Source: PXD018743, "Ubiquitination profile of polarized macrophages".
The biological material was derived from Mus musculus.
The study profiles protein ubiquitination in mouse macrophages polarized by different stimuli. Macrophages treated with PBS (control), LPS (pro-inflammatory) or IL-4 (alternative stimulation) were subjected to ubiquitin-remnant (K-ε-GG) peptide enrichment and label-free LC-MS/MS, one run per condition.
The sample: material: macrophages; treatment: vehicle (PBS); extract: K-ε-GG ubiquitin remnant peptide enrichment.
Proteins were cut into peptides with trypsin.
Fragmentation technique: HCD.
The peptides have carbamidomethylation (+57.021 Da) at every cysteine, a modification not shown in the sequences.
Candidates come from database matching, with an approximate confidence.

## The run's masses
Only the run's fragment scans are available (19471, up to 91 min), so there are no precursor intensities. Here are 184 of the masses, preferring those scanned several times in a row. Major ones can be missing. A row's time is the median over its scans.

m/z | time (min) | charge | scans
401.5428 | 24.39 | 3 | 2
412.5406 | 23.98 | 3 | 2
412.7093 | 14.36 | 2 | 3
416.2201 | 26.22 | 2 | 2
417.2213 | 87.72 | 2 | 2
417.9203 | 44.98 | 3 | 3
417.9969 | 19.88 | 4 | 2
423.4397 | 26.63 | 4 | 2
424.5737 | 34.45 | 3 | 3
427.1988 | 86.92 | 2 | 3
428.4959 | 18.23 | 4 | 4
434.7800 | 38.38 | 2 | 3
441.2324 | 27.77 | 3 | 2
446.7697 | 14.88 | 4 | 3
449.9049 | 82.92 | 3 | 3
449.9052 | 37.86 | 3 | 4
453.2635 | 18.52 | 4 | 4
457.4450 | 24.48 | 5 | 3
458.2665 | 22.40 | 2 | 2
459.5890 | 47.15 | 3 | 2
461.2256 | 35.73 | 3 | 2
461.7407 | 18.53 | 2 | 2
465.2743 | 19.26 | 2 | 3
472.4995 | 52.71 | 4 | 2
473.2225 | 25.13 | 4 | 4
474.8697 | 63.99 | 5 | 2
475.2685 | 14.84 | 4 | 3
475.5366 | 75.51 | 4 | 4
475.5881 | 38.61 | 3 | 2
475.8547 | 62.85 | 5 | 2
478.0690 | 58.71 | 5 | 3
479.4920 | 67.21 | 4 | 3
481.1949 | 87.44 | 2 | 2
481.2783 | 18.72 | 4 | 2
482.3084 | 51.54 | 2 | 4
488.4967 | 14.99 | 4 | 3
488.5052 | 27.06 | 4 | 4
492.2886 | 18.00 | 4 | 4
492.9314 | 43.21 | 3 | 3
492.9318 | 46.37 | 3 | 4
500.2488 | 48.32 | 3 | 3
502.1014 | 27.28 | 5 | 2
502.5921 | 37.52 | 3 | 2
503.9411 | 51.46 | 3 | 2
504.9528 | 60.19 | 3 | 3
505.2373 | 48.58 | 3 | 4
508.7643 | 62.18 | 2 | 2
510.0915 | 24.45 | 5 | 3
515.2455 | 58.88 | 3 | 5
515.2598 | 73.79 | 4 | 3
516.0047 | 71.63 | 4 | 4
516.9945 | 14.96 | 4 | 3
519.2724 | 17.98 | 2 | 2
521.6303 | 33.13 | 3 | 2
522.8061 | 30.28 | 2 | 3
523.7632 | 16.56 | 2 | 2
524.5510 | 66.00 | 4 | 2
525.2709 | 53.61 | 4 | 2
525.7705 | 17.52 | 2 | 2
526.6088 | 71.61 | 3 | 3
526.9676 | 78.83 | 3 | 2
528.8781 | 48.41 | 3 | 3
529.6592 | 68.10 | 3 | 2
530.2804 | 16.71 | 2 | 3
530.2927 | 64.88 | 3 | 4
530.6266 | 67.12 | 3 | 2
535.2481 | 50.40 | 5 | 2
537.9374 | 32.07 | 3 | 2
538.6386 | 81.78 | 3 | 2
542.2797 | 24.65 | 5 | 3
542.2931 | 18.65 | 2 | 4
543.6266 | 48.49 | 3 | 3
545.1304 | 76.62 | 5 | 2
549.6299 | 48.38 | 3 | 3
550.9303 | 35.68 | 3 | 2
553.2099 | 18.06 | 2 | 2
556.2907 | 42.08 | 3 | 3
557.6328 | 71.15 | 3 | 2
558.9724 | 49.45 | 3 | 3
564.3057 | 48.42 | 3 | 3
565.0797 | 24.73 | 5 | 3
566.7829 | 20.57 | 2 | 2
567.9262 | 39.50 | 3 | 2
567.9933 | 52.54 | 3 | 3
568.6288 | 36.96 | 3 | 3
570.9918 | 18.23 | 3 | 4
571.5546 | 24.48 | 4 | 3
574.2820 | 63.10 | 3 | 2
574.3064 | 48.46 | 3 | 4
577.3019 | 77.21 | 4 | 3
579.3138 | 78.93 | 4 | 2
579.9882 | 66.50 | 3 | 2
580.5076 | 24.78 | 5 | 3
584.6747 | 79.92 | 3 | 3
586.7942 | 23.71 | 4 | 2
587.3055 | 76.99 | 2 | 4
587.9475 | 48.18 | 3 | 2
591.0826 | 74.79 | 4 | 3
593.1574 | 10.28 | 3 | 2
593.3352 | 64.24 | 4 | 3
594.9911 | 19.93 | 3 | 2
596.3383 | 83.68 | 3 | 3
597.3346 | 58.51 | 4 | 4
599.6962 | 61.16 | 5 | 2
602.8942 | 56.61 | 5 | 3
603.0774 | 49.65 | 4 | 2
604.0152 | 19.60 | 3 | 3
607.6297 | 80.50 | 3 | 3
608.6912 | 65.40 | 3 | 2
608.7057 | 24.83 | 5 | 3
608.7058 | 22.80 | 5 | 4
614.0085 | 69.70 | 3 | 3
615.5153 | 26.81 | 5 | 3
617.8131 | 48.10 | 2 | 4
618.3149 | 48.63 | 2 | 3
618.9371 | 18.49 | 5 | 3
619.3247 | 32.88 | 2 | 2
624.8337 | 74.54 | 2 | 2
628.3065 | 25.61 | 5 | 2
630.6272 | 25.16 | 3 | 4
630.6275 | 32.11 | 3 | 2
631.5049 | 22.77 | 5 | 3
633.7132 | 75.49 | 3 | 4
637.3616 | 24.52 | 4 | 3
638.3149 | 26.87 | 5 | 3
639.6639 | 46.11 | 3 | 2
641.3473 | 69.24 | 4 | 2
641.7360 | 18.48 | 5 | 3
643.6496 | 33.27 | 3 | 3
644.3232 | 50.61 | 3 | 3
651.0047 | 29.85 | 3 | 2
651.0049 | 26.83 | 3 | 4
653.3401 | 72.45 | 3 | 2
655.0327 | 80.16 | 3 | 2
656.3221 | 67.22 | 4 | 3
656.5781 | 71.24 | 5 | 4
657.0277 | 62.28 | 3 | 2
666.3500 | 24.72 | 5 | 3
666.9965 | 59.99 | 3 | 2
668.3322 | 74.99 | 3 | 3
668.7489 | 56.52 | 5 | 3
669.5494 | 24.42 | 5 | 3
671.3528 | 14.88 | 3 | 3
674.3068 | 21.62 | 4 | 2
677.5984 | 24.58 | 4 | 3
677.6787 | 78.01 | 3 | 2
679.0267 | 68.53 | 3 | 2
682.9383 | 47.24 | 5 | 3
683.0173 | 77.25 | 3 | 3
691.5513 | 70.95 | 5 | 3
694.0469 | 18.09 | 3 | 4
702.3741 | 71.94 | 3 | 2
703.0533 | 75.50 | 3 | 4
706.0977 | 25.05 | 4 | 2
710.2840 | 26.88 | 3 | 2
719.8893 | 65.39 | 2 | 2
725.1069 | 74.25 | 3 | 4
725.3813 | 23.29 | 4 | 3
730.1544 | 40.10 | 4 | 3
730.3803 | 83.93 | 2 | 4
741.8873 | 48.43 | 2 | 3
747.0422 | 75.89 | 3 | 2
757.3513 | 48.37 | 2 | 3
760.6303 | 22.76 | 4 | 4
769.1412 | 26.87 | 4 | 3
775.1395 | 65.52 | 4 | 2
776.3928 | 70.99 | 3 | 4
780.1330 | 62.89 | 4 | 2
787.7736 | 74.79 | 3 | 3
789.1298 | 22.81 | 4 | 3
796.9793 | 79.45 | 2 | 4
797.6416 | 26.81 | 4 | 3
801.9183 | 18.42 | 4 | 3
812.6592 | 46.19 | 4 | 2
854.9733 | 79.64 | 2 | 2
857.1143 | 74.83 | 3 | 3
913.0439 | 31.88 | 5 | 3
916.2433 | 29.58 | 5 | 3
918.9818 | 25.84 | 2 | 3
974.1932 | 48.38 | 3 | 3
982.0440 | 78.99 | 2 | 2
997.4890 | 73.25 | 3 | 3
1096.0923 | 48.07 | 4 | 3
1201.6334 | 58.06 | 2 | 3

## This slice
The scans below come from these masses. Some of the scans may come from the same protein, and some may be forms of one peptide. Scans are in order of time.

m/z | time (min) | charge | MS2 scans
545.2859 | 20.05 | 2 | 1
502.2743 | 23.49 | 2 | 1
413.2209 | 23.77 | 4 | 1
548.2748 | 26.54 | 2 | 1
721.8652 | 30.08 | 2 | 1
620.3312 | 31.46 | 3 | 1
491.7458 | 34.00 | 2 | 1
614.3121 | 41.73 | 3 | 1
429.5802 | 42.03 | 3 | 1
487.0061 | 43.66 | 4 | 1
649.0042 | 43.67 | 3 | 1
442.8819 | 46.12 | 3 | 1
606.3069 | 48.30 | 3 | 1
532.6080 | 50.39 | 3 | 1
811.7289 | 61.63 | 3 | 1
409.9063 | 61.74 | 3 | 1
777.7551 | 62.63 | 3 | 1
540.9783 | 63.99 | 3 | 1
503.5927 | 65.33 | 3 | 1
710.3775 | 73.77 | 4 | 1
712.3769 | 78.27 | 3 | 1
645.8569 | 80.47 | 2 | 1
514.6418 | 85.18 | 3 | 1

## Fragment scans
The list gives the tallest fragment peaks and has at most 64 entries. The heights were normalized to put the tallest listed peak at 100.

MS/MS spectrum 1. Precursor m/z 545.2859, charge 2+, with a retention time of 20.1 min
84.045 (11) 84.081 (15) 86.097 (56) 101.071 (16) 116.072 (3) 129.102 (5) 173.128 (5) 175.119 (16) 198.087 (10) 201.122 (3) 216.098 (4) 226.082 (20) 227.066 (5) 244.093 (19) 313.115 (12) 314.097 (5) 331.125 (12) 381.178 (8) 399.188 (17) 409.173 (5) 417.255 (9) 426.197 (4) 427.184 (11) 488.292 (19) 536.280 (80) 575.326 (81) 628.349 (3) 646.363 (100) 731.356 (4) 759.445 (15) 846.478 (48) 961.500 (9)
Suggested sequence: QDSLASAK[+114.0429]R, probability 0.99
Protein: Sorting nexin-33 (Snx33, Q4VAA7)
Fragment matches: y1 at 175.12 | y2 at 417.26 | y3 at 488.29 | y4 at 575.33 | y5 at 646.36 | y6 at 759.45 | y7 at 846.48 | y8 at 961.50 | b2 at 244.09 | b3 at 331.13 | y5-H2O at 628.35 | b2-H2O at 226.08 | b2-NH3 at 227.07 | b3-H2O at 313.12 | b3-NH3 at 314.10 | b4-H2O at 426.20 | b4-NH3 at 427.18 | a1 at 101.07 | a2 at 216.10 | p-H2O^2 at 536.28 | internal-SL-CO at 173.13 | internal-SL at 201.12 | imm(Q-NH3) at 84.05 | imm(L/I) at 86.10

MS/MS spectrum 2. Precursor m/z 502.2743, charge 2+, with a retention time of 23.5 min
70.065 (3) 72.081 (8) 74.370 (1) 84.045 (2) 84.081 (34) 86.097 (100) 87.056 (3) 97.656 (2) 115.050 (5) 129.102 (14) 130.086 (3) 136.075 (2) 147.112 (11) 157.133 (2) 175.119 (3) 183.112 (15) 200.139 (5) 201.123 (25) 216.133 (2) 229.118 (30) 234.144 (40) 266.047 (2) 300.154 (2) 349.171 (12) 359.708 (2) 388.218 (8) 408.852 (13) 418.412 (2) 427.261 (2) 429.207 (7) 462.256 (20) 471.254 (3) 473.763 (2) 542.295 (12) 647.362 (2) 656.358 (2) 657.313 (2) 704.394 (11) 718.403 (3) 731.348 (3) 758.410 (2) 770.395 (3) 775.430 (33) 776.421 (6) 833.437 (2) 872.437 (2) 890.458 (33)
Suggested sequence: LDAK[+114.0429]IDSK, probability 0.99
Protein: Eukaryotic translation initiation factor 3 subunit E (Eif3e, P60229)
Fragment matches: y1 at 147.11 | y2 at 234.14 | y3 at 349.17 | y4 at 462.26 | y5 at 704.39 | y6 at 775.43 | y6^2 at 388.22 | y7 at 890.46 | b2 at 229.12 | b3 at 300.15 | b4 at 542.30 | b6 at 770.40 | y1-H2O at 129.10 | y1-NH3 at 130.09 | y2-H2O at 216.13 | y6-NH3 at 758.41 | y7-H2O at 872.44 | a2 at 201.12 | internal-DAK[+114.0429] at 429.21 | internal-K[+114.0429]ID at 471.25 | imm(K-NH3) at 84.08 | imm(L/I) at 86.10

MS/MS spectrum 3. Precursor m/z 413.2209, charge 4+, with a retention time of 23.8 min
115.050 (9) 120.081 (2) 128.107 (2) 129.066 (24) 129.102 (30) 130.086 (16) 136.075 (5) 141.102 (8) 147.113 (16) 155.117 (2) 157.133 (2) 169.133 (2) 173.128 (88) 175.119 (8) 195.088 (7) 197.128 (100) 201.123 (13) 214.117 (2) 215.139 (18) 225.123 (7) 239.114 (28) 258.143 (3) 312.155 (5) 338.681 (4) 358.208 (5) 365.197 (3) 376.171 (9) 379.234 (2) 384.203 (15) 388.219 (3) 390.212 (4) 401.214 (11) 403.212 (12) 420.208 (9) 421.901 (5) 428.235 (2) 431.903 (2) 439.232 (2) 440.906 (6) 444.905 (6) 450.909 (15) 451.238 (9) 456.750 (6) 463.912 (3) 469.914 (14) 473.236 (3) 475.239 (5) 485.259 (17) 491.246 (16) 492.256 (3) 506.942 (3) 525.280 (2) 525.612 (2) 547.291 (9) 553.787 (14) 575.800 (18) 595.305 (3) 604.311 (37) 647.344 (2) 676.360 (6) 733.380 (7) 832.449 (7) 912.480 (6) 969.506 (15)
Suggested sequence: EISITHHVK[+114.0429]AGSEK, probability 0.99
Protein: Ribosomal protein S6 kinase alpha-1 (Rps6ka1, P18653)
Fragment matches: y1 at 147.11 | y4 at 420.21 | y5 at 491.25 | y6 at 733.38 | y7 at 832.45 | y8 at 969.51 | y8^2 at 485.26 | y9^2 at 553.79 | y10^2 at 604.31 | y10^3 at 403.21 | y11^3 at 440.91 | y12^3 at 469.91 | y1-H2O at 129.10 | y1-NH3 at 130.09 | y2-H2O at 258.14 | y5-H2O at 473.24 | y10-H2O^2 at 595.31 | b2-H2O at 225.12 | b3-H2O at 312.16 | a2 at 215.14 | internal-THH at 376.17 | internal-SITH at 439.23 | internal-THHV at 475.24

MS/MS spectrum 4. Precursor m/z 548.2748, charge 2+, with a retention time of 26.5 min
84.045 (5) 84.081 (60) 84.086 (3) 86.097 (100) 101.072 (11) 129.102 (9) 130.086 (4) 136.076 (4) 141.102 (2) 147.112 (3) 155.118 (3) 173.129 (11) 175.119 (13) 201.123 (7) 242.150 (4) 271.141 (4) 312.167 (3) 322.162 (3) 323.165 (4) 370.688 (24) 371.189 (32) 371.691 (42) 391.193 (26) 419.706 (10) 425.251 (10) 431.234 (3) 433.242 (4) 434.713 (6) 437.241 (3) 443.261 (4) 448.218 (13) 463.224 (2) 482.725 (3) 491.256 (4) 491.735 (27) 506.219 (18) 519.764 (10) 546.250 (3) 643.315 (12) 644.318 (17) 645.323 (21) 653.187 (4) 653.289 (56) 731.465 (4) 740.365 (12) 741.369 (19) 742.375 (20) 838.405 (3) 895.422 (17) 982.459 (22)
Suggested sequence: LSK[+114.0429]FDSER, probability 0.99
Protein: AP-2 complex subunit mu (Ap2m1, P84091)
Fragment matches: y1 at 175.12 | y3 at 391.19 | y4 at 506.22 | y5 at 653.29 | y6 at 895.42 | y6^2 at 448.22 | y7 at 982.46 | y7^2 at 491.74 | b2 at 201.12 | b3 at 443.26 | y7-H2O^2 at 482.73 | b3-H2O at 425.25 | a2 at 173.13 | imm(E-H2O) at 84.05 | imm(L/I) at 86.10

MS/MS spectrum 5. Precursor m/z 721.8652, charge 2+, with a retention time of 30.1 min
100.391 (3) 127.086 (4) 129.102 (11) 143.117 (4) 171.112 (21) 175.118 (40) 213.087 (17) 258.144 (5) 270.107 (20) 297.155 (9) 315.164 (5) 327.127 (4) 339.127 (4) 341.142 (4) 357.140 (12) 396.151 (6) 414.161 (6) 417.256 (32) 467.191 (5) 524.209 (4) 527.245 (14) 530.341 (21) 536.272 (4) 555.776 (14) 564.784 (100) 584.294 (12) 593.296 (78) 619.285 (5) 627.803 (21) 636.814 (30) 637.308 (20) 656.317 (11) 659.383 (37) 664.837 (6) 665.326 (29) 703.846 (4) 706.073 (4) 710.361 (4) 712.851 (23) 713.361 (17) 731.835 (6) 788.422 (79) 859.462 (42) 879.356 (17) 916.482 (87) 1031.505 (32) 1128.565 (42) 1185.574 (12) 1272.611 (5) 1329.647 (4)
Suggested sequence: LGSGPDGAEEIK[+114.0429]R, probability 0.99
Protein: Ribosomal protein S6 kinase alpha-1 (Rps6ka1, P18653)
Fragment matches: y1 at 175.12 | y2 at 417.26 | y3 at 530.34 | y4 at 659.38 | y5 at 788.42 | y6 at 859.46 | y7 at 916.48 | y8 at 1031.51 | y9 at 1128.57 | y9^2 at 564.78 | y10 at 1185.57 | y10^2 at 593.30 | y11 at 1272.61 | y11^2 at 636.81 | y12 at 1329.65 | y12^2 at 665.33 | b2 at 171.11 | b3 at 258.14 | b4 at 315.16 | b6 at 527.25 | y9-H2O^2 at 555.78 | y10-H2O^2 at 584.29 | y11-H2O^2 at 627.80 | y12-H2O^2 at 656.32 | b4-H2O at 297.16 | a2 at 143.12 | p-H2O^2 at 712.85 | internal-PD at 213.09 | internal-GPD at 270.11 | internal-GPDG at 327.13 | internal-PDGA at 341.14 | internal-SGPD at 357.14

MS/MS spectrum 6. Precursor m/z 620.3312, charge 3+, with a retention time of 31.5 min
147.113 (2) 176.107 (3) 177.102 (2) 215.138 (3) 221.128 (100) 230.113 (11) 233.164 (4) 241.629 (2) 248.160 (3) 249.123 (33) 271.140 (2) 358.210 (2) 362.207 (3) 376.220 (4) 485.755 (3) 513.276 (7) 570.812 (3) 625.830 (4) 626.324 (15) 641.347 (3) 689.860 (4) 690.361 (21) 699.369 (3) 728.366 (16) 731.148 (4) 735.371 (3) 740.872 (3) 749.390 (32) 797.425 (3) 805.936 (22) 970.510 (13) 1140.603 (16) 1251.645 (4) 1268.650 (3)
Suggested sequence: TFITQQGIK[+114.0429]SQHQTK, probability 0.99
Protein: AP-2 complex subunit mu (Ap2m1, P84091)
Fragment matches: y1 at 147.11 | y2 at 248.16 | y3 at 376.22 | y4 at 513.28 | y5 at 641.35 | y6 at 728.37 | y7 at 970.51 | y7^2 at 485.76 | y9 at 1140.60 | y9^2 at 570.81 | y10 at 1268.65 | y12^2 at 749.39 | y13^2 at 805.94 | b2 at 249.12 | b3 at 362.21 | y3-H2O at 358.21 | y10-NH3 at 1251.65 | y10-H2O^2 at 625.83 | y10-NH3^2 at 626.32 | y11-H2O^2 at 689.86 | y11-NH3^2 at 690.36 | y12-NH3^2 at 740.87 | b13-H2O^2 at 797.43 | a2 at 221.13 | internal-IT at 215.14 | internal-TQ at 230.11

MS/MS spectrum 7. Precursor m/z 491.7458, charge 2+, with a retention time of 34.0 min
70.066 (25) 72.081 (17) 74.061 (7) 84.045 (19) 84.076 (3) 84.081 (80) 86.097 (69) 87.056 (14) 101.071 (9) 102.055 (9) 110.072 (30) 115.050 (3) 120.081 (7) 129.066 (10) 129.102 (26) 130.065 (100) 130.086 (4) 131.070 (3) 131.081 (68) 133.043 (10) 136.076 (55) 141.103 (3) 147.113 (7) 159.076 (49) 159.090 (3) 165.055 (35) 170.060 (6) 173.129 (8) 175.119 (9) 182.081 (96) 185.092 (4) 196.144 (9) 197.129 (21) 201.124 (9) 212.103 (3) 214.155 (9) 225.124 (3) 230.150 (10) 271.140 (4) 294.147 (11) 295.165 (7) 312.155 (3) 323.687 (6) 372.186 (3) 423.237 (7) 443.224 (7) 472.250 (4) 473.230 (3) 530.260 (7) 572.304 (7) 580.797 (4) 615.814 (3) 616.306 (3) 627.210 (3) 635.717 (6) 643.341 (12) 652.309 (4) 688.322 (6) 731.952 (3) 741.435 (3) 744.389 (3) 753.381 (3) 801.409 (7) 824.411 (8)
Suggested sequence: no peptide assigned

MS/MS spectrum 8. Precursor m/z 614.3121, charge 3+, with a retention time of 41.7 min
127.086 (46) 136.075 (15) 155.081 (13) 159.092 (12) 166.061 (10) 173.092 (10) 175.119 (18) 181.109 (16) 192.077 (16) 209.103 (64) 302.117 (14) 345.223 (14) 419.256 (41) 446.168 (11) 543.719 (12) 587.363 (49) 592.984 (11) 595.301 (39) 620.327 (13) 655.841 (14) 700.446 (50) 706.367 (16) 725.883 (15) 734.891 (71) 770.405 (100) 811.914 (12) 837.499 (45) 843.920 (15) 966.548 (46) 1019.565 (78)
Suggested sequence: GPM[+15.9949]AGTASWEHIK[+114.0429]AVR, probability 0.90
Protein: tRNA-dihydrouridine(16/17) synthase [NAD(P)(+)]-like (Dus1l, Q8C2P3)
Fragment matches: y1 at 175.12 | y3 at 345.22 | y4 at 587.36 | y5 at 700.45 | y6 at 837.50 | y6^2 at 419.26 | y7 at 966.55 | y9^2 at 620.33 | y11^2 at 706.37 | y12^2 at 734.89 | y13^2 at 770.41 | y14^2 at 843.92 | y15^3 at 595.30 | b2 at 155.08 | b3 at 302.12 | y12-H2O^2 at 725.88 | a2 at 127.09 | internal-TA at 173.09 | imm(W) at 159.09

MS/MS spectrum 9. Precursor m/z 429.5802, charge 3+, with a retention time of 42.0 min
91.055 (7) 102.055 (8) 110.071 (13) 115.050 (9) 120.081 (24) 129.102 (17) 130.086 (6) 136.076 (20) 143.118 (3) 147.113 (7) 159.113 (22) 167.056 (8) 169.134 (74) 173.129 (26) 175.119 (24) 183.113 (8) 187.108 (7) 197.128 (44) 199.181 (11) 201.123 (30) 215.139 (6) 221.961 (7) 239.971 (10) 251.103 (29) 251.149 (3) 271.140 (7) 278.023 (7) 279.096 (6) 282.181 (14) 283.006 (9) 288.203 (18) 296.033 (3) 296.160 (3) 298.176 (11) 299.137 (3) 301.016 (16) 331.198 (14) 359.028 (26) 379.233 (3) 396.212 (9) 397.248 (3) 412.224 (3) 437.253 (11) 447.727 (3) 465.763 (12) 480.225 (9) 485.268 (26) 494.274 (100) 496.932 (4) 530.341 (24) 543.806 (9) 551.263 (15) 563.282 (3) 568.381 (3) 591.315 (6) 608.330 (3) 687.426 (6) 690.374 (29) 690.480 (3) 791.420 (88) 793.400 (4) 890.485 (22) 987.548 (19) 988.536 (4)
Suggested sequence: LSVPVTCK[+114.0429]IR, probability 0.99
Protein: tRNA-dihydrouridine(16/17) synthase [NAD(P)(+)]-like (Dus1l, Q8C2P3)
Fragment matches: y1 at 175.12 | y2 at 288.20 | y3 at 530.34 | y4 at 690.37 | y5 at 791.42 | y5^2 at 396.21 | y6 at 890.49 | y7 at 987.55 | y7^2 at 494.27 | y8^2 at 543.81 | b2 at 201.12 | b4 at 397.25 | y7-H2O^2 at 485.27 | b2-H2O at 183.11 | b3-H2O at 282.18 | b4-H2O at 379.23 | a2 at 173.13 | internal-SV-CO at 159.11 | internal-VP-CO at 169.13 | internal-SV at 187.11 | internal-VP at 197.13 | internal-PVT at 298.18

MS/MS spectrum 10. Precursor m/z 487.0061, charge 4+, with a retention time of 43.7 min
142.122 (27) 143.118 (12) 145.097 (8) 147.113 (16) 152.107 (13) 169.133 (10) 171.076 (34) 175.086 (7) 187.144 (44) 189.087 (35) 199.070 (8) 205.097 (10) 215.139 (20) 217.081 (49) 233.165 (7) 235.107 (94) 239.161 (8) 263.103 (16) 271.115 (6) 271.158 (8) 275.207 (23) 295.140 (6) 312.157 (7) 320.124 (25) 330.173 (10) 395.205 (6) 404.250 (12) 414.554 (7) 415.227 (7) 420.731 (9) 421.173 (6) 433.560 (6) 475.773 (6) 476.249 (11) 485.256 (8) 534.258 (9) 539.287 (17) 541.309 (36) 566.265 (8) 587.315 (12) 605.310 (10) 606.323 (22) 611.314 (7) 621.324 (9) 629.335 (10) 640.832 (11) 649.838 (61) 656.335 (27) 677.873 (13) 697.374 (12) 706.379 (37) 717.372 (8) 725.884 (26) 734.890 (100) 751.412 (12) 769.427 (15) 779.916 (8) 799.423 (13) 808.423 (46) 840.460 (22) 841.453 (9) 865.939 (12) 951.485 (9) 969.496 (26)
Suggested sequence: LTDFGLSK[+114.0429]EAIDHEKK, probability 0.99
Protein: Ribosomal protein S6 kinase alpha-1 (Rps6ka1, P18653)
Fragment matches: y1 at 147.11 | y2 at 275.21 | y3 at 404.25 | y4 at 541.31 | y4^2 at 271.16 | y5 at 656.34 | y6 at 769.43 | y7 at 840.46 | y7^2 at 420.73 | y8 at 969.50 | y8^2 at 485.26 | y9^2 at 606.32 | y10^2 at 649.84 | y10^3 at 433.56 | y11^2 at 706.38 | y12^2 at 734.89 | y13^2 at 808.42 | y13^3 at 539.29 | y14^2 at 865.94 | y15^3 at 611.31 | b2 at 215.14 | b5 at 534.26 | y6-H2O at 751.41 | y8-H2O at 951.49 | y8-H2O^2 at 476.25 | y10-H2O^2 at 640.83 | y11-H2O^2 at 697.37 | y12-H2O^2 at 725.88 | y13-H2O^2 at 799.42 | b3-H2O at 312.16 | b6-H2O at 629.34 | a2 at 187.14 | internal-TD-CO at 189.09 | internal-TD-H2O at 199.07 | internal-FG at 205.10 | internal-TD at 217.08 | internal-DF-CO at 235.11 | internal-DF at 263.10 | internal-DFG at 320.12 | internal-HEK at 395.21 | internal-TDFG at 421.17

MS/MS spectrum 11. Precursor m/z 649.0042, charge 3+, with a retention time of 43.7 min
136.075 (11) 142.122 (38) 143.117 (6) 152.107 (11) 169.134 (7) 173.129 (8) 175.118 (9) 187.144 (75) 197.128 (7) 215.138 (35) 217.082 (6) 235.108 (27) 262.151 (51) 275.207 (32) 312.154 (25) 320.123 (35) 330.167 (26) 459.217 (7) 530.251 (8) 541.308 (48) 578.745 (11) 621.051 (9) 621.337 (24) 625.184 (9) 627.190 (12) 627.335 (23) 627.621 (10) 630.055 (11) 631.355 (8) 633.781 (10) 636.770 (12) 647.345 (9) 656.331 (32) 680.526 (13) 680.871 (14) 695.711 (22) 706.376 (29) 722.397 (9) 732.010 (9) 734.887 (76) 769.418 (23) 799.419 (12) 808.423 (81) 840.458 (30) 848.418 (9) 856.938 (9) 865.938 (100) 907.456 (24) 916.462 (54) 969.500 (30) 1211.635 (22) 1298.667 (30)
The same neutral mass as scan 10, at another charge and at about the same time. Recurring here: scan 10's y5, y6, y7, y8, y11^2, y12^2, y13^2 and y14^2.
Suggested sequence: LTDFGLSK[+114.0429]EAIDHEKK, probability 0.99
Protein: Ribosomal protein S6 kinase alpha-1 (Rps6ka1, P18653)
Fragment matches: y2 at 275.21 | y4 at 541.31 | y5 at 656.33 | y6 at 769.42 | y7 at 840.46 | y8 at 969.50 | y9 at 1211.64 | y10 at 1298.67 | y11^2 at 706.38 | y12^2 at 734.89 | y13^2 at 808.42 | y14^2 at 865.94 | y15^2 at 916.46 | b2 at 215.14 | b3 at 330.17 | y4-H2O^2 at 262.15 | y13-H2O^2 at 799.42 | y14-H2O^2 at 856.94 | y15-H2O^2 at 907.46 | b2-H2O at 197.13 | b3-H2O at 312.15 | a2 at 187.14 | internal-TD at 217.08 | internal-DFG at 320.12 | internal-SK[+114.0429]E at 459.22

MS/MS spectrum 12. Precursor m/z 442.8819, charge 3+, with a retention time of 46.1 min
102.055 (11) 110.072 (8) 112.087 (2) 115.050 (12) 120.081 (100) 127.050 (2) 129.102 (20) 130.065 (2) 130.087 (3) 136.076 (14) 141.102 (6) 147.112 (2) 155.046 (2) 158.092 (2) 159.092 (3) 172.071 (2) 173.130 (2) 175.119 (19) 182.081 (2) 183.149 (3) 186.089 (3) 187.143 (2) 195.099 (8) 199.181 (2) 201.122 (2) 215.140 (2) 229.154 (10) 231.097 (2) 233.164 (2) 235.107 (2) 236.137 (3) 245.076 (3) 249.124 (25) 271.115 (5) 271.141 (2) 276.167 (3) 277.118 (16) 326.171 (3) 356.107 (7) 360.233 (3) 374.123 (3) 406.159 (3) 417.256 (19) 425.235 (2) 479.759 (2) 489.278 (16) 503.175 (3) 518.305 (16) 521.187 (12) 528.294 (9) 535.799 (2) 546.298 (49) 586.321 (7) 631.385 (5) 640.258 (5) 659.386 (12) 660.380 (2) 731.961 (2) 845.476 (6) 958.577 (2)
Suggested sequence: FEEDFIEK[+114.0429]R, probability 0.95
Protein: Sorting nexin-33 (Snx33, Q4VAA7)
Fragment matches: y1 at 175.12 | y2 at 417.26 | y3 at 546.30 | y4 at 659.39 | b2 at 277.12 | b3 at 406.16 | b4 at 521.19 | y1-NH3 at 158.09 | b4-H2O at 503.18 | a2 at 249.12 | internal-ED at 245.08 | imm(E) at 102.06 | imm(R-NH3) at 112.09 | imm(F) at 120.08

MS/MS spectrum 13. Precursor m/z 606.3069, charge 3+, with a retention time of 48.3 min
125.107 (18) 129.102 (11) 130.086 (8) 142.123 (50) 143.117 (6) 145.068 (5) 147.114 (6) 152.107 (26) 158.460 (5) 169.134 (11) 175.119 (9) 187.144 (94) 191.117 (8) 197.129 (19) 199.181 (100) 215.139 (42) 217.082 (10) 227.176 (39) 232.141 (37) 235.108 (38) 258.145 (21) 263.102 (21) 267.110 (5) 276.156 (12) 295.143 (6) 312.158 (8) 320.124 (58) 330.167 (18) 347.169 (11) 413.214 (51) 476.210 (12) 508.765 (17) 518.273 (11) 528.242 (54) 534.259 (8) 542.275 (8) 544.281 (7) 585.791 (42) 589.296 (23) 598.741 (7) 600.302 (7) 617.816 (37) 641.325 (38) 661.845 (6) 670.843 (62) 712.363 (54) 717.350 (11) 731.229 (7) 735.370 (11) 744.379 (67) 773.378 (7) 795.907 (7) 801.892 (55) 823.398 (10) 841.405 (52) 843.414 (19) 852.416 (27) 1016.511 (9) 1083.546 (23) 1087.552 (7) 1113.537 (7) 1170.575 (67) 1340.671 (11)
Compared with scan 11, the neutral mass is about 128.09 Da lighter. Recurring here: scan 11's b2 and b3. Shifted by that mass: that scan's y2 to 147.11 (y1 here), y4 to 413.21 (y3 here), y5 to 528.24 (y4 here), y6 to 641.33 (y5 here), y7 to 712.36 (y6 here).
Suggested sequence: LTDFGLSK[+114.0429]EAIDHEK, probability 0.99
Protein: Ribosomal protein S6 kinase alpha-1 (Rps6ka1, P18653)
Fragment matches: y1 at 147.11 | y2 at 276.16 | y3 at 413.21 | y4 at 528.24 | y5 at 641.33 | y6 at 712.36 | y7 at 841.41 | y8 at 1083.55 | y8^2 at 542.28 | y9 at 1170.58 | y9^2 at 585.79 | y11 at 1340.67 | y11^2 at 670.84 | y12^2 at 744.38 | y13^2 at 801.89 | y14^2 at 852.42 | b2 at 215.14 | b3 at 330.17 | b5 at 534.26 | y1-H2O at 129.10 | y1-NH3 at 130.09 | y2-H2O at 258.15 | y7-H2O at 823.40 | y11-H2O^2 at 661.85 | y12-H2O^2 at 735.37 | y14-H2O^2 at 843.41 | b2-H2O at 197.13 | b3-H2O at 312.16 | b9-H2O at 1087.55 | a2 at 187.14 | p-H2O^3 at 600.30 | internal-TD at 217.08 | internal-DF-CO at 235.11 | internal-DF at 263.10 | internal-HE at 267.11 | internal-DFG at 320.12

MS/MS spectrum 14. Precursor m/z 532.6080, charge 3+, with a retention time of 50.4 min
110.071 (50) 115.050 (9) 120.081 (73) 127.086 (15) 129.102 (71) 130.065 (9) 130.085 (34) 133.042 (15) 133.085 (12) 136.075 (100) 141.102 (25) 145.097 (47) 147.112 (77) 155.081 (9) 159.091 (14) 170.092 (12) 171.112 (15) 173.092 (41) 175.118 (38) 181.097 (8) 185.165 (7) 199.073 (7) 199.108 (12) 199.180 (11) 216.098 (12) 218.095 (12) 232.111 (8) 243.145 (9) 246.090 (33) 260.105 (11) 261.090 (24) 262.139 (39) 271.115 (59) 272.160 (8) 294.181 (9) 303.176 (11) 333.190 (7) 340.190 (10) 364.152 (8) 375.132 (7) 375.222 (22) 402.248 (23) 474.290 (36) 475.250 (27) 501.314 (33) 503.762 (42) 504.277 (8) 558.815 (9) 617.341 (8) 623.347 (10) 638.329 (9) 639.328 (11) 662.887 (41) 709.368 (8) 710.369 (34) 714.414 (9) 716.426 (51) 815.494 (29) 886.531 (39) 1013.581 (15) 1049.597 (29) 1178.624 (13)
Suggested sequence: ATNMEYAVK[+114.0429]VIDK, probability 0.99
Protein: Ribosomal protein S6 kinase alpha-1 (Rps6ka1, P18653)
Fragment matches: y1 at 147.11 | y2 at 262.14 | y3 at 375.22 | y4 at 474.29 | y5 at 716.43 | y6 at 815.49 | y7 at 886.53 | y8 at 1049.60 | b2 at 173.09 | y1-H2O at 129.10 | y1-NH3 at 130.09 | b2-H2O at 155.08 | a2 at 145.10 | internal-EYA at 364.15 | internal-NME at 375.13 | imm(Y) at 136.08

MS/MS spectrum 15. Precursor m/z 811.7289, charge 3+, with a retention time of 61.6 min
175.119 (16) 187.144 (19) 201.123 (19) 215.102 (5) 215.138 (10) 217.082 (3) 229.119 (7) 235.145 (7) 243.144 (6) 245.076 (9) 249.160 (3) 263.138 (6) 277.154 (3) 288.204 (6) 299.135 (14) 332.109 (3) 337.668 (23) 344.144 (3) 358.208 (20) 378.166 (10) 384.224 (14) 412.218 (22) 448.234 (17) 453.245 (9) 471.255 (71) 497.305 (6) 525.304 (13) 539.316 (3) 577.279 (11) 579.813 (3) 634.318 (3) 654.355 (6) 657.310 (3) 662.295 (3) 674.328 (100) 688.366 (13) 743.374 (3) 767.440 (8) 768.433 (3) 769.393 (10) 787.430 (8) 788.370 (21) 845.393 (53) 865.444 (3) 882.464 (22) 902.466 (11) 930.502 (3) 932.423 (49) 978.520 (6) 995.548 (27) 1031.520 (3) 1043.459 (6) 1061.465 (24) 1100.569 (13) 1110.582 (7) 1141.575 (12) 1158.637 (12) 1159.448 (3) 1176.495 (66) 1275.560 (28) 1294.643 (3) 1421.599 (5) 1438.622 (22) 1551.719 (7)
Suggested sequence: DLK[+114.0429]PSNILYVDESGNPECLR, probability 0.99
Protein: Ribosomal protein S6 kinase alpha-1 (Rps6ka1, P18653)
Fragment matches: y1 at 175.12 | y2 at 288.20 | y3 at 448.23 | y4 at 577.28 | y5 at 674.33 | y5^2 at 337.67 | y6 at 788.37 | y7 at 845.39 | y8 at 932.42 | y9 at 1061.47 | y10 at 1176.50 | y11 at 1275.56 | y12 at 1438.62 | y13 at 1551.72 | b2 at 229.12 | b3 at 471.26 | b6 at 769.39 | b7 at 882.46 | b8 at 995.55 | b9^2 at 579.81 | y5-NH3 at 657.31 | y9-H2O at 1043.46 | y12-NH3 at 1421.60 | b3-H2O at 453.25 | b7-NH3 at 865.44 | b8-NH3 at 978.52 | b9-NH3 at 1141.58 | a2 at 201.12 | internal-VD at 215.10 | internal-ES at 217.08 | internal-YV-CO at 235.15 | internal-DE at 245.08 | internal-LY-CO at 249.16 | internal-YV at 263.14 | internal-LY at 277.15 | internal-PSN at 299.14 | internal-DES at 332.11 | internal-VDE at 344.14 | internal-YVD at 378.17 | internal-PSNI at 412.22 | internal-PSNIL at 525.30 | internal-PSNILY at 688.37

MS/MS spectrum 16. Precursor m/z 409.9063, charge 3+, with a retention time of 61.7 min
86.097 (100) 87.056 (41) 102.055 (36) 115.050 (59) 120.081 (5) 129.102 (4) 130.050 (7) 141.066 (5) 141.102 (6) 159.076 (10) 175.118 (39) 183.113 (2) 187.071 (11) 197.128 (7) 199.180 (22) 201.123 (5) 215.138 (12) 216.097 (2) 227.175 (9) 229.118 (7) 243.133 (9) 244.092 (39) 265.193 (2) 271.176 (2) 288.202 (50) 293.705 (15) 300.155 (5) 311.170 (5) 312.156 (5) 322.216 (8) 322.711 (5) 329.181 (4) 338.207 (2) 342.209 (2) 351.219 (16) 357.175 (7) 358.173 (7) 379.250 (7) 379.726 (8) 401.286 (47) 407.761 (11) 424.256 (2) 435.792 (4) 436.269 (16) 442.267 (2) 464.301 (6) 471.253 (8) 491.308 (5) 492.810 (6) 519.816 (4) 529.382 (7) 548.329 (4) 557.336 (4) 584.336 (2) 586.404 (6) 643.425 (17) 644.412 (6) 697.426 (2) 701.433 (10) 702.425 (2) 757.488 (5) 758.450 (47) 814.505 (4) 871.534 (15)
Suggested sequence: GGELLDK[+114.0429]ILR, probability 0.99
Protein: Ribosomal protein S6 kinase alpha-1 (Rps6ka1, P18653) (or a close relative)
Fragment matches: y1 at 175.12 | y2 at 288.20 | y3 at 401.29 | y4 at 643.43 | y4^2 at 322.22 | y5 at 758.45 | y5^2 at 379.73 | y6 at 871.53 | y6^2 at 436.27 | y7^2 at 492.81 | y8^2 at 557.34 | b2 at 115.05 | b3 at 244.09 | b4 at 357.18 | y2-NH3 at 271.18 | y8-H2O^2 at 548.33 | a2 at 87.06 | a3 at 216.10 | a4 at 329.18 | internal-GE-CO at 159.08 | internal-GE at 187.07 | internal-LL-CO at 199.18 | internal-LD-CO at 201.12 | internal-EL-CO at 215.14 | internal-LL at 227.18 | internal-LD at 229.12 | internal-EL at 243.13 | internal-GEL at 300.16 | internal-DK[+114.0429] at 358.17 | internal-LDK[+114.0429] at 471.25 | internal-LLDK[+114.0429] at 584.34 | imm(L/I) at 86.10 | imm(E) at 102.06

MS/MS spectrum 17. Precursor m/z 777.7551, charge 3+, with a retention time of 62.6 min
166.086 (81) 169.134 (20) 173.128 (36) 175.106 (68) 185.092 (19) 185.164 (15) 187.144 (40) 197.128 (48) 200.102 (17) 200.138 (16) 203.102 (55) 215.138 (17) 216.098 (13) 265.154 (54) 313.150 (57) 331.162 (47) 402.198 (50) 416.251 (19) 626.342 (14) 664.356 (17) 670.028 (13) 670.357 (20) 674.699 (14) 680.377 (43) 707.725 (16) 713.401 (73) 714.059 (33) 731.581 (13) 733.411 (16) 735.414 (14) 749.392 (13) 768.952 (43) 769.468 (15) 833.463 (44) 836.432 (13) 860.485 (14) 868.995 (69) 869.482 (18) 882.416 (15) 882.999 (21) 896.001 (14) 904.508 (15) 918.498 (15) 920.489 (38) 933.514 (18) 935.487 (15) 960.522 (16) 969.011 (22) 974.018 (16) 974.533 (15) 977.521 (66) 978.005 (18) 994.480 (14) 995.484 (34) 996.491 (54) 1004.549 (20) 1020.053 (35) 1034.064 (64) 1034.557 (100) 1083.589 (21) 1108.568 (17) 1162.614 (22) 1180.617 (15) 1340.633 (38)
Suggested sequence: TTQAPLHSVVQQLHGK[+114.0429]NLVF, probability 0.99
Protein: Ribosomal protein S6 kinase alpha-1 (Rps6ka1, P18653)
Fragment matches: y1 at 166.09 | y2 at 265.15 | y14^2 at 860.49 | b2 at 203.10 | b3 at 331.16 | b4 at 402.20 | b7 at 749.39 | b8 at 836.43 | b9 at 935.49 | b10 at 1034.56 | b11 at 1162.61 | b16^2 at 920.49 | b17^2 at 977.52 | b18^2 at 1034.06 | b19^2 at 1083.59 | b2-H2O at 185.09 | b3-H2O at 313.15 | b17-NH3^2 at 969.01 | a2 at 175.11 | internal-QA at 200.10

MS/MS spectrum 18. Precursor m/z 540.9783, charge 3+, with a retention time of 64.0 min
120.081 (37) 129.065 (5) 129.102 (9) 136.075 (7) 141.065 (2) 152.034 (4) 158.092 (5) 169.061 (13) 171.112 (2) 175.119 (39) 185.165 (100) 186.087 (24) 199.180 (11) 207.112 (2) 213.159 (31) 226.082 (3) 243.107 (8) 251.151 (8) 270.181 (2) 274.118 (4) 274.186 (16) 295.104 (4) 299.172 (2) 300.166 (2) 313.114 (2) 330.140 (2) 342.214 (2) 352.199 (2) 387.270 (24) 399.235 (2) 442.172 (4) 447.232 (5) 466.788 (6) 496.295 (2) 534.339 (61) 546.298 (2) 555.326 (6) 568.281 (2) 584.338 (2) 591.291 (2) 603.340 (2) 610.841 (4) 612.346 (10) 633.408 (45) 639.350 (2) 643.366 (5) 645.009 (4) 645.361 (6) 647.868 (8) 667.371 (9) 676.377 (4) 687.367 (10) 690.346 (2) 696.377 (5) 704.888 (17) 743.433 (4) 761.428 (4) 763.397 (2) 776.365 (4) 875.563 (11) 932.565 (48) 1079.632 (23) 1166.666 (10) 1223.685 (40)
Suggested sequence: VLGQGSFGK[+114.0429]VFLVR, probability 0.99
Protein: Ribosomal protein S6 kinase alpha-1 (Rps6ka1, P18653) (or a close relative)
Fragment matches: y1 at 175.12 | y2 at 274.19 | y3 at 387.27 | y4 at 534.34 | y5 at 633.41 | y7 at 932.57 | y7^2 at 466.79 | y8 at 1079.63 | y9 at 1166.67 | y10 at 1223.69 | y10^2 at 612.35 | y11^2 at 676.38 | y12^2 at 704.89 | y13^2 at 761.43 | b2 at 213.16 | b3 at 270.18 | y1-NH3 at 158.09 | y10-H2O^2 at 603.34 | y11-H2O^2 at 667.37 | y12-NH3^2 at 696.38 | a2 at 185.17 | internal-LG at 171.11 | internal-GQ at 186.09 | internal-GQG at 243.11 | internal-LGQ at 299.17 | internal-GK[+114.0429] at 300.17 | internal-GQGS at 330.14 | internal-K[+114.0429]V at 342.21 | internal-GK[+114.0429]V at 399.24 | internal-FGK[+114.0429] at 447.23 | imm(F) at 120.08

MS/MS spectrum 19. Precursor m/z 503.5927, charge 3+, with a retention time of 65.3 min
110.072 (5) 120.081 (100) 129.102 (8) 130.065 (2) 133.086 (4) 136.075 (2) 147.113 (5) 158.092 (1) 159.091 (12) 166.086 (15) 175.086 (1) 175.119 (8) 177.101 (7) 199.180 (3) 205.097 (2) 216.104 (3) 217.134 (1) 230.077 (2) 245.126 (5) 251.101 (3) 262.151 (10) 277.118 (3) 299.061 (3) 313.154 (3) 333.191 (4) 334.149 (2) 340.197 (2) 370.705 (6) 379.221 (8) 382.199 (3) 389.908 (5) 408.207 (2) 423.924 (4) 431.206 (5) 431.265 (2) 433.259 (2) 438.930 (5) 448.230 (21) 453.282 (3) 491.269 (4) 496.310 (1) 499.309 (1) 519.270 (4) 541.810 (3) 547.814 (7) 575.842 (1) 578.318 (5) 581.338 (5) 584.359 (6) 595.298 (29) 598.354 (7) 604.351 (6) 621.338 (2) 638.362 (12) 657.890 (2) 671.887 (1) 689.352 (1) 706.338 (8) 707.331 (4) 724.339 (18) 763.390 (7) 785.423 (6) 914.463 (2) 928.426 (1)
Suggested sequence: PK[+114.0429]LQGFEFWSR, probability 0.99
Protein: tRNA-dihydrouridine(16/17) synthase [NAD(P)(+)]-like (Dus1l, Q8C2P3)
Fragment matches: y1 at 175.12 | y2 at 262.15 | y3 at 448.23 | y4 at 595.30 | y5 at 724.34 | y7 at 928.43 | b2 at 340.20 | b3 at 453.28 | b4 at 581.34 | b5 at 638.36 | b6 at 785.42 | b7 at 914.46 | y1-NH3 at 158.09 | y2-NH3 at 245.13 | y3-NH3 at 431.21 | y3-NH3^2 at 216.10 | b5-NH3 at 621.34 | internal-GF-CO at 177.10 | internal-GF at 205.10 | internal-FE at 277.12 | imm(F) at 120.08 | imm(W) at 159.09

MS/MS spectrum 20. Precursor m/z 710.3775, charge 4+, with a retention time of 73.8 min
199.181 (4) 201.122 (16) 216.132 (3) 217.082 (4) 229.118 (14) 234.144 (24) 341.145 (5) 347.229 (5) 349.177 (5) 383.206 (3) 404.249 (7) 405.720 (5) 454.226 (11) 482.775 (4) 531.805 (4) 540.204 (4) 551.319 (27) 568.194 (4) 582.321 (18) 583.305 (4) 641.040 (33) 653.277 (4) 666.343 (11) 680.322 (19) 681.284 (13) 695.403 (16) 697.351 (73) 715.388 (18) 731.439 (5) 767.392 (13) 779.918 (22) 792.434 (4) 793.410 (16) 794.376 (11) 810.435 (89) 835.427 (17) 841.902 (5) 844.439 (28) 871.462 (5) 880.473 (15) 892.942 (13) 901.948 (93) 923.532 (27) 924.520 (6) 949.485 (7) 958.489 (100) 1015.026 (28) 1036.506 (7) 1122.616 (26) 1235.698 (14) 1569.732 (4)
Suggested sequence: DLKPENILLDEEGHIK[+114.0429]LTDFGLSK, probability 0.70 or DLKPENILLDEEGHIK[+114.0429]ITDFGLSK, probability 0.30
The I/L forms fit the peaks equally well.
Protein: Ribosomal protein S6 kinase alpha-1 (Rps6ka1, P18653) (or a close relative)
Fragment matches (best match): y2 at 234.14 | y3 at 347.23 | y4 at 404.25 | y5 at 551.32 | y6 at 666.34 | y7 at 767.39 | y8 at 880.47 | y9 at 1122.62 | y10 at 1235.70 | y12^2 at 715.39 | y13^2 at 779.92 | y14^2 at 844.44 | y15^2 at 901.95 | y16^2 at 958.49 | y17^2 at 1015.03 | b2 at 229.12 | b5 at 583.31 | b6 at 697.35 | b6^2 at 349.18 | b7 at 810.44 | b7^2 at 405.72 | y2-H2O at 216.13 | y14-H2O^2 at 835.43 | y15-H2O^2 at 892.94 | y16-H2O^2 at 949.49 | b6-NH3 at 680.32 | b7-H2O at 792.43 | b7-NH3 at 793.41 | a2 at 201.12 | internal-TD at 217.08 | internal-PEN at 341.15 | internal-PENI at 454.23

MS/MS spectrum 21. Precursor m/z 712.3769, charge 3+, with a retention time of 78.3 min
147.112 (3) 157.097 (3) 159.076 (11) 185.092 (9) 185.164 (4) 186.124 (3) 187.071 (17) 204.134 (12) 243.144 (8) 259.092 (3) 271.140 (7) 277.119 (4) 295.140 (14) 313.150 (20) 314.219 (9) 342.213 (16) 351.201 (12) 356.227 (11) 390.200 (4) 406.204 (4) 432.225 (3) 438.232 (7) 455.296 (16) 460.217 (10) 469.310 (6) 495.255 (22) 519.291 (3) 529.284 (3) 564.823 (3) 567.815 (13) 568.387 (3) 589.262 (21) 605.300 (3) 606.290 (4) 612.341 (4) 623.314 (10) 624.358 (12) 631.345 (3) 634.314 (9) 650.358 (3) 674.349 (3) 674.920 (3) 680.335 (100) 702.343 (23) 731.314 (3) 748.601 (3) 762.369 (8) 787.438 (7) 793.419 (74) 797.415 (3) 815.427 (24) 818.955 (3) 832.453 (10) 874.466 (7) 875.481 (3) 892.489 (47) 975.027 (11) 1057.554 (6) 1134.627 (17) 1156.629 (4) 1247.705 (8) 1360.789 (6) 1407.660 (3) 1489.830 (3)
Suggested sequence: ADPSQFELLK[+114.0429]VLGQGSFGK, probability 0.99
Protein: Ribosomal protein S6 kinase alpha-1 (Rps6ka1, P18653) (or a close relative)
Fragment matches: y1 at 147.11 | y2 at 204.13 | y3 at 351.20 | y4 at 438.23 | y5 at 495.26 | y6 at 623.31 | y7 at 680.34 | y8 at 793.42 | y9 at 892.49 | y10 at 1134.63 | y10^2 at 567.82 | y11 at 1247.71 | y11^2 at 624.36 | y12 at 1360.79 | y13 at 1489.83 | y14^2 at 818.96 | y17^2 at 975.03 | b2 at 187.07 | y2-H2O at 186.12 | y6-H2O at 605.30 | y6-NH3 at 606.29 | a2 at 159.08 | internal-PS-CO at 157.10 | internal-PS at 185.09 | internal-FE at 277.12 | internal-PSQ-H2O at 295.14 | internal-PSQ at 313.15 | internal-K[+114.0429]V-CO at 314.22 | internal-K[+114.0429]V at 342.21 | internal-LK[+114.0429] at 356.23 | internal-FEL at 390.20 | internal-LK[+114.0429]V at 455.30 | internal-PSQF at 460.22 | internal-LLK[+114.0429] at 469.31 | internal-PSQFE at 589.26 | internal-PSQFEL at 702.34

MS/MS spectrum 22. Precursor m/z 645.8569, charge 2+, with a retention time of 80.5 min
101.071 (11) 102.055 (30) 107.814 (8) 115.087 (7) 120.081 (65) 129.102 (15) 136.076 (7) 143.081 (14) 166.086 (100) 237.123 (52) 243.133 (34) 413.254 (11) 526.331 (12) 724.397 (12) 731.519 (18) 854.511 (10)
Suggested sequence: TPLLWTQTLAF, probability 0.60
Protein: Cadherin 16 (Cdh16, A0A1D5RMK0), if the peptide is right
Fragment matches: y1 at 166.09 | y2 at 237.12 | internal-LLW at 413.25 | imm(Q) at 101.07 | imm(F) at 120.08

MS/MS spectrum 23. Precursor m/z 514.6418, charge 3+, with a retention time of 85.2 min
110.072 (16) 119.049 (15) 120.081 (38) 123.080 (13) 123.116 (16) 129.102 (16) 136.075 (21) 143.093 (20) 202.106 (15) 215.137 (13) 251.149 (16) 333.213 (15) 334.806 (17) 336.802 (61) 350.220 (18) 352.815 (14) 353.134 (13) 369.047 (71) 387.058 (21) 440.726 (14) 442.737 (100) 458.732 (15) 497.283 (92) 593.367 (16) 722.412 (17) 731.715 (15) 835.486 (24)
Suggested sequence: HLVFPLLEFLSVK, probability 0.99
Protein: Eukaryotic translation initiation factor 3 subunit E (Eif3e, P60229)
Fragment matches: y3 at 333.21 | y5 at 593.37 | y6 at 722.41 | y7 at 835.49 | b2 at 251.15 | b3 at 350.22 | b4 at 497.28 | y1-H2O at 129.10 | y4-NH3^2 at 215.14 | imm(H) at 110.07 | imm(F) at 120.08

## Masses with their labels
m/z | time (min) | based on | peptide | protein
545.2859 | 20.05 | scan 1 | QDSLASAK[+114.0429]R | Snx33
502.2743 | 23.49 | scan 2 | LDAK[+114.0429]IDSK | Eif3e
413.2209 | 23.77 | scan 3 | EISITHHVK[+114.0429]AGSEK | Rps6ka1
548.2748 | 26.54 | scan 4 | LSK[+114.0429]FDSER | Ap2m1
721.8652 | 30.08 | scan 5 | LGSGPDGAEEIK[+114.0429]R | Rps6ka1
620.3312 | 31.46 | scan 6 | TFITQQGIK[+114.0429]SQHQTK | Ap2m1
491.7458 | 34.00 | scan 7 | not assigned | -
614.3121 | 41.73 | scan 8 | GPM[+15.9949]AGTASWEHIK[+114.0429]AVR | Dus1l
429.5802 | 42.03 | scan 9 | LSVPVTCK[+114.0429]IR | Dus1l
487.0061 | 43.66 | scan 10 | LTDFGLSK[+114.0429]EAIDHEKK | Rps6ka1
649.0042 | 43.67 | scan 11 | LTDFGLSK[+114.0429]EAIDHEKK | Rps6ka1
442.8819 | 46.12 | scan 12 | FEEDFIEK[+114.0429]R | Snx33
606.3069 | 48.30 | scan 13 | LTDFGLSK[+114.0429]EAIDHEK | Rps6ka1
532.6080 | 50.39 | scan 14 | ATNMEYAVK[+114.0429]VIDK | Rps6ka1
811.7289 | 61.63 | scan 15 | DLK[+114.0429]PSNILYVDESGNPECLR | Rps6ka1
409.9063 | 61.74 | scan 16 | GGELLDK[+114.0429]ILR | Rps6ka1 (or a close relative)
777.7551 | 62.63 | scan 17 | TTQAPLHSVVQQLHGK[+114.0429]NLVF | Rps6ka1
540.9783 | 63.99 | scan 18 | VLGQGSFGK[+114.0429]VFLVR | Rps6ka1 (or a close relative)
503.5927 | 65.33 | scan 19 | PK[+114.0429]LQGFEFWSR | Dus1l
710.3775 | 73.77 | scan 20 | DLKPENILLDEEGHIK[+114.0429]LTDFGLSK (I or L uncertain) | Rps6ka1 (or a close relative)
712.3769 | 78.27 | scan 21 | ADPSQFELLK[+114.0429]VLGQGSFGK | Rps6ka1 (or a close relative)
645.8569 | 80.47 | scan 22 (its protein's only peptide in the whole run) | TPLLWTQTLAF (uncertain) | Cdh16, if the peptide is right (rests on one peptide)
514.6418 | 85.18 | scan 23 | HLVFPLLEFLSVK | Eif3e

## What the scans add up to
- Scans 1 and 12: 2 peptides of Sorting nexin-33 (Snx33, Q4VAA7). These scans cover residues 167-175 and 298-306 of its 574 residues.
- Scans 2 and 23: 2 peptides of Eukaryotic translation initiation factor 3 subunit E (Eif3e, P60229). These scans cover residues 17-29 and 380-387 of its 445 residues.
- Scans 3, 5, 10, 11, 13, 14, 15, 16, 17, 18, 20 and 21: 11 peptides of Ribosomal protein S6 kinase alpha-1 (Rps6ka1, P18653). These scans cover residues 43-80, 187-218, 294-306, 384-403, 428-440, 483-492 and 524-543 of its 724 residues. 4 of the peptides could also come from a close relative.
- Scans 4 and 6: 2 peptides of AP-2 complex subunit mu (Ap2m1, P84091). These scans cover residues 131-145 and 254-261 of its 435 residues.
- Scans 8, 9 and 19: 3 peptides of tRNA-dihydrouridine(16/17) synthase [NAD(P)(+)]-like (Dus1l, Q8C2P3). These scans cover residues 2-12, 140-149 and 183-198 of its 475 residues.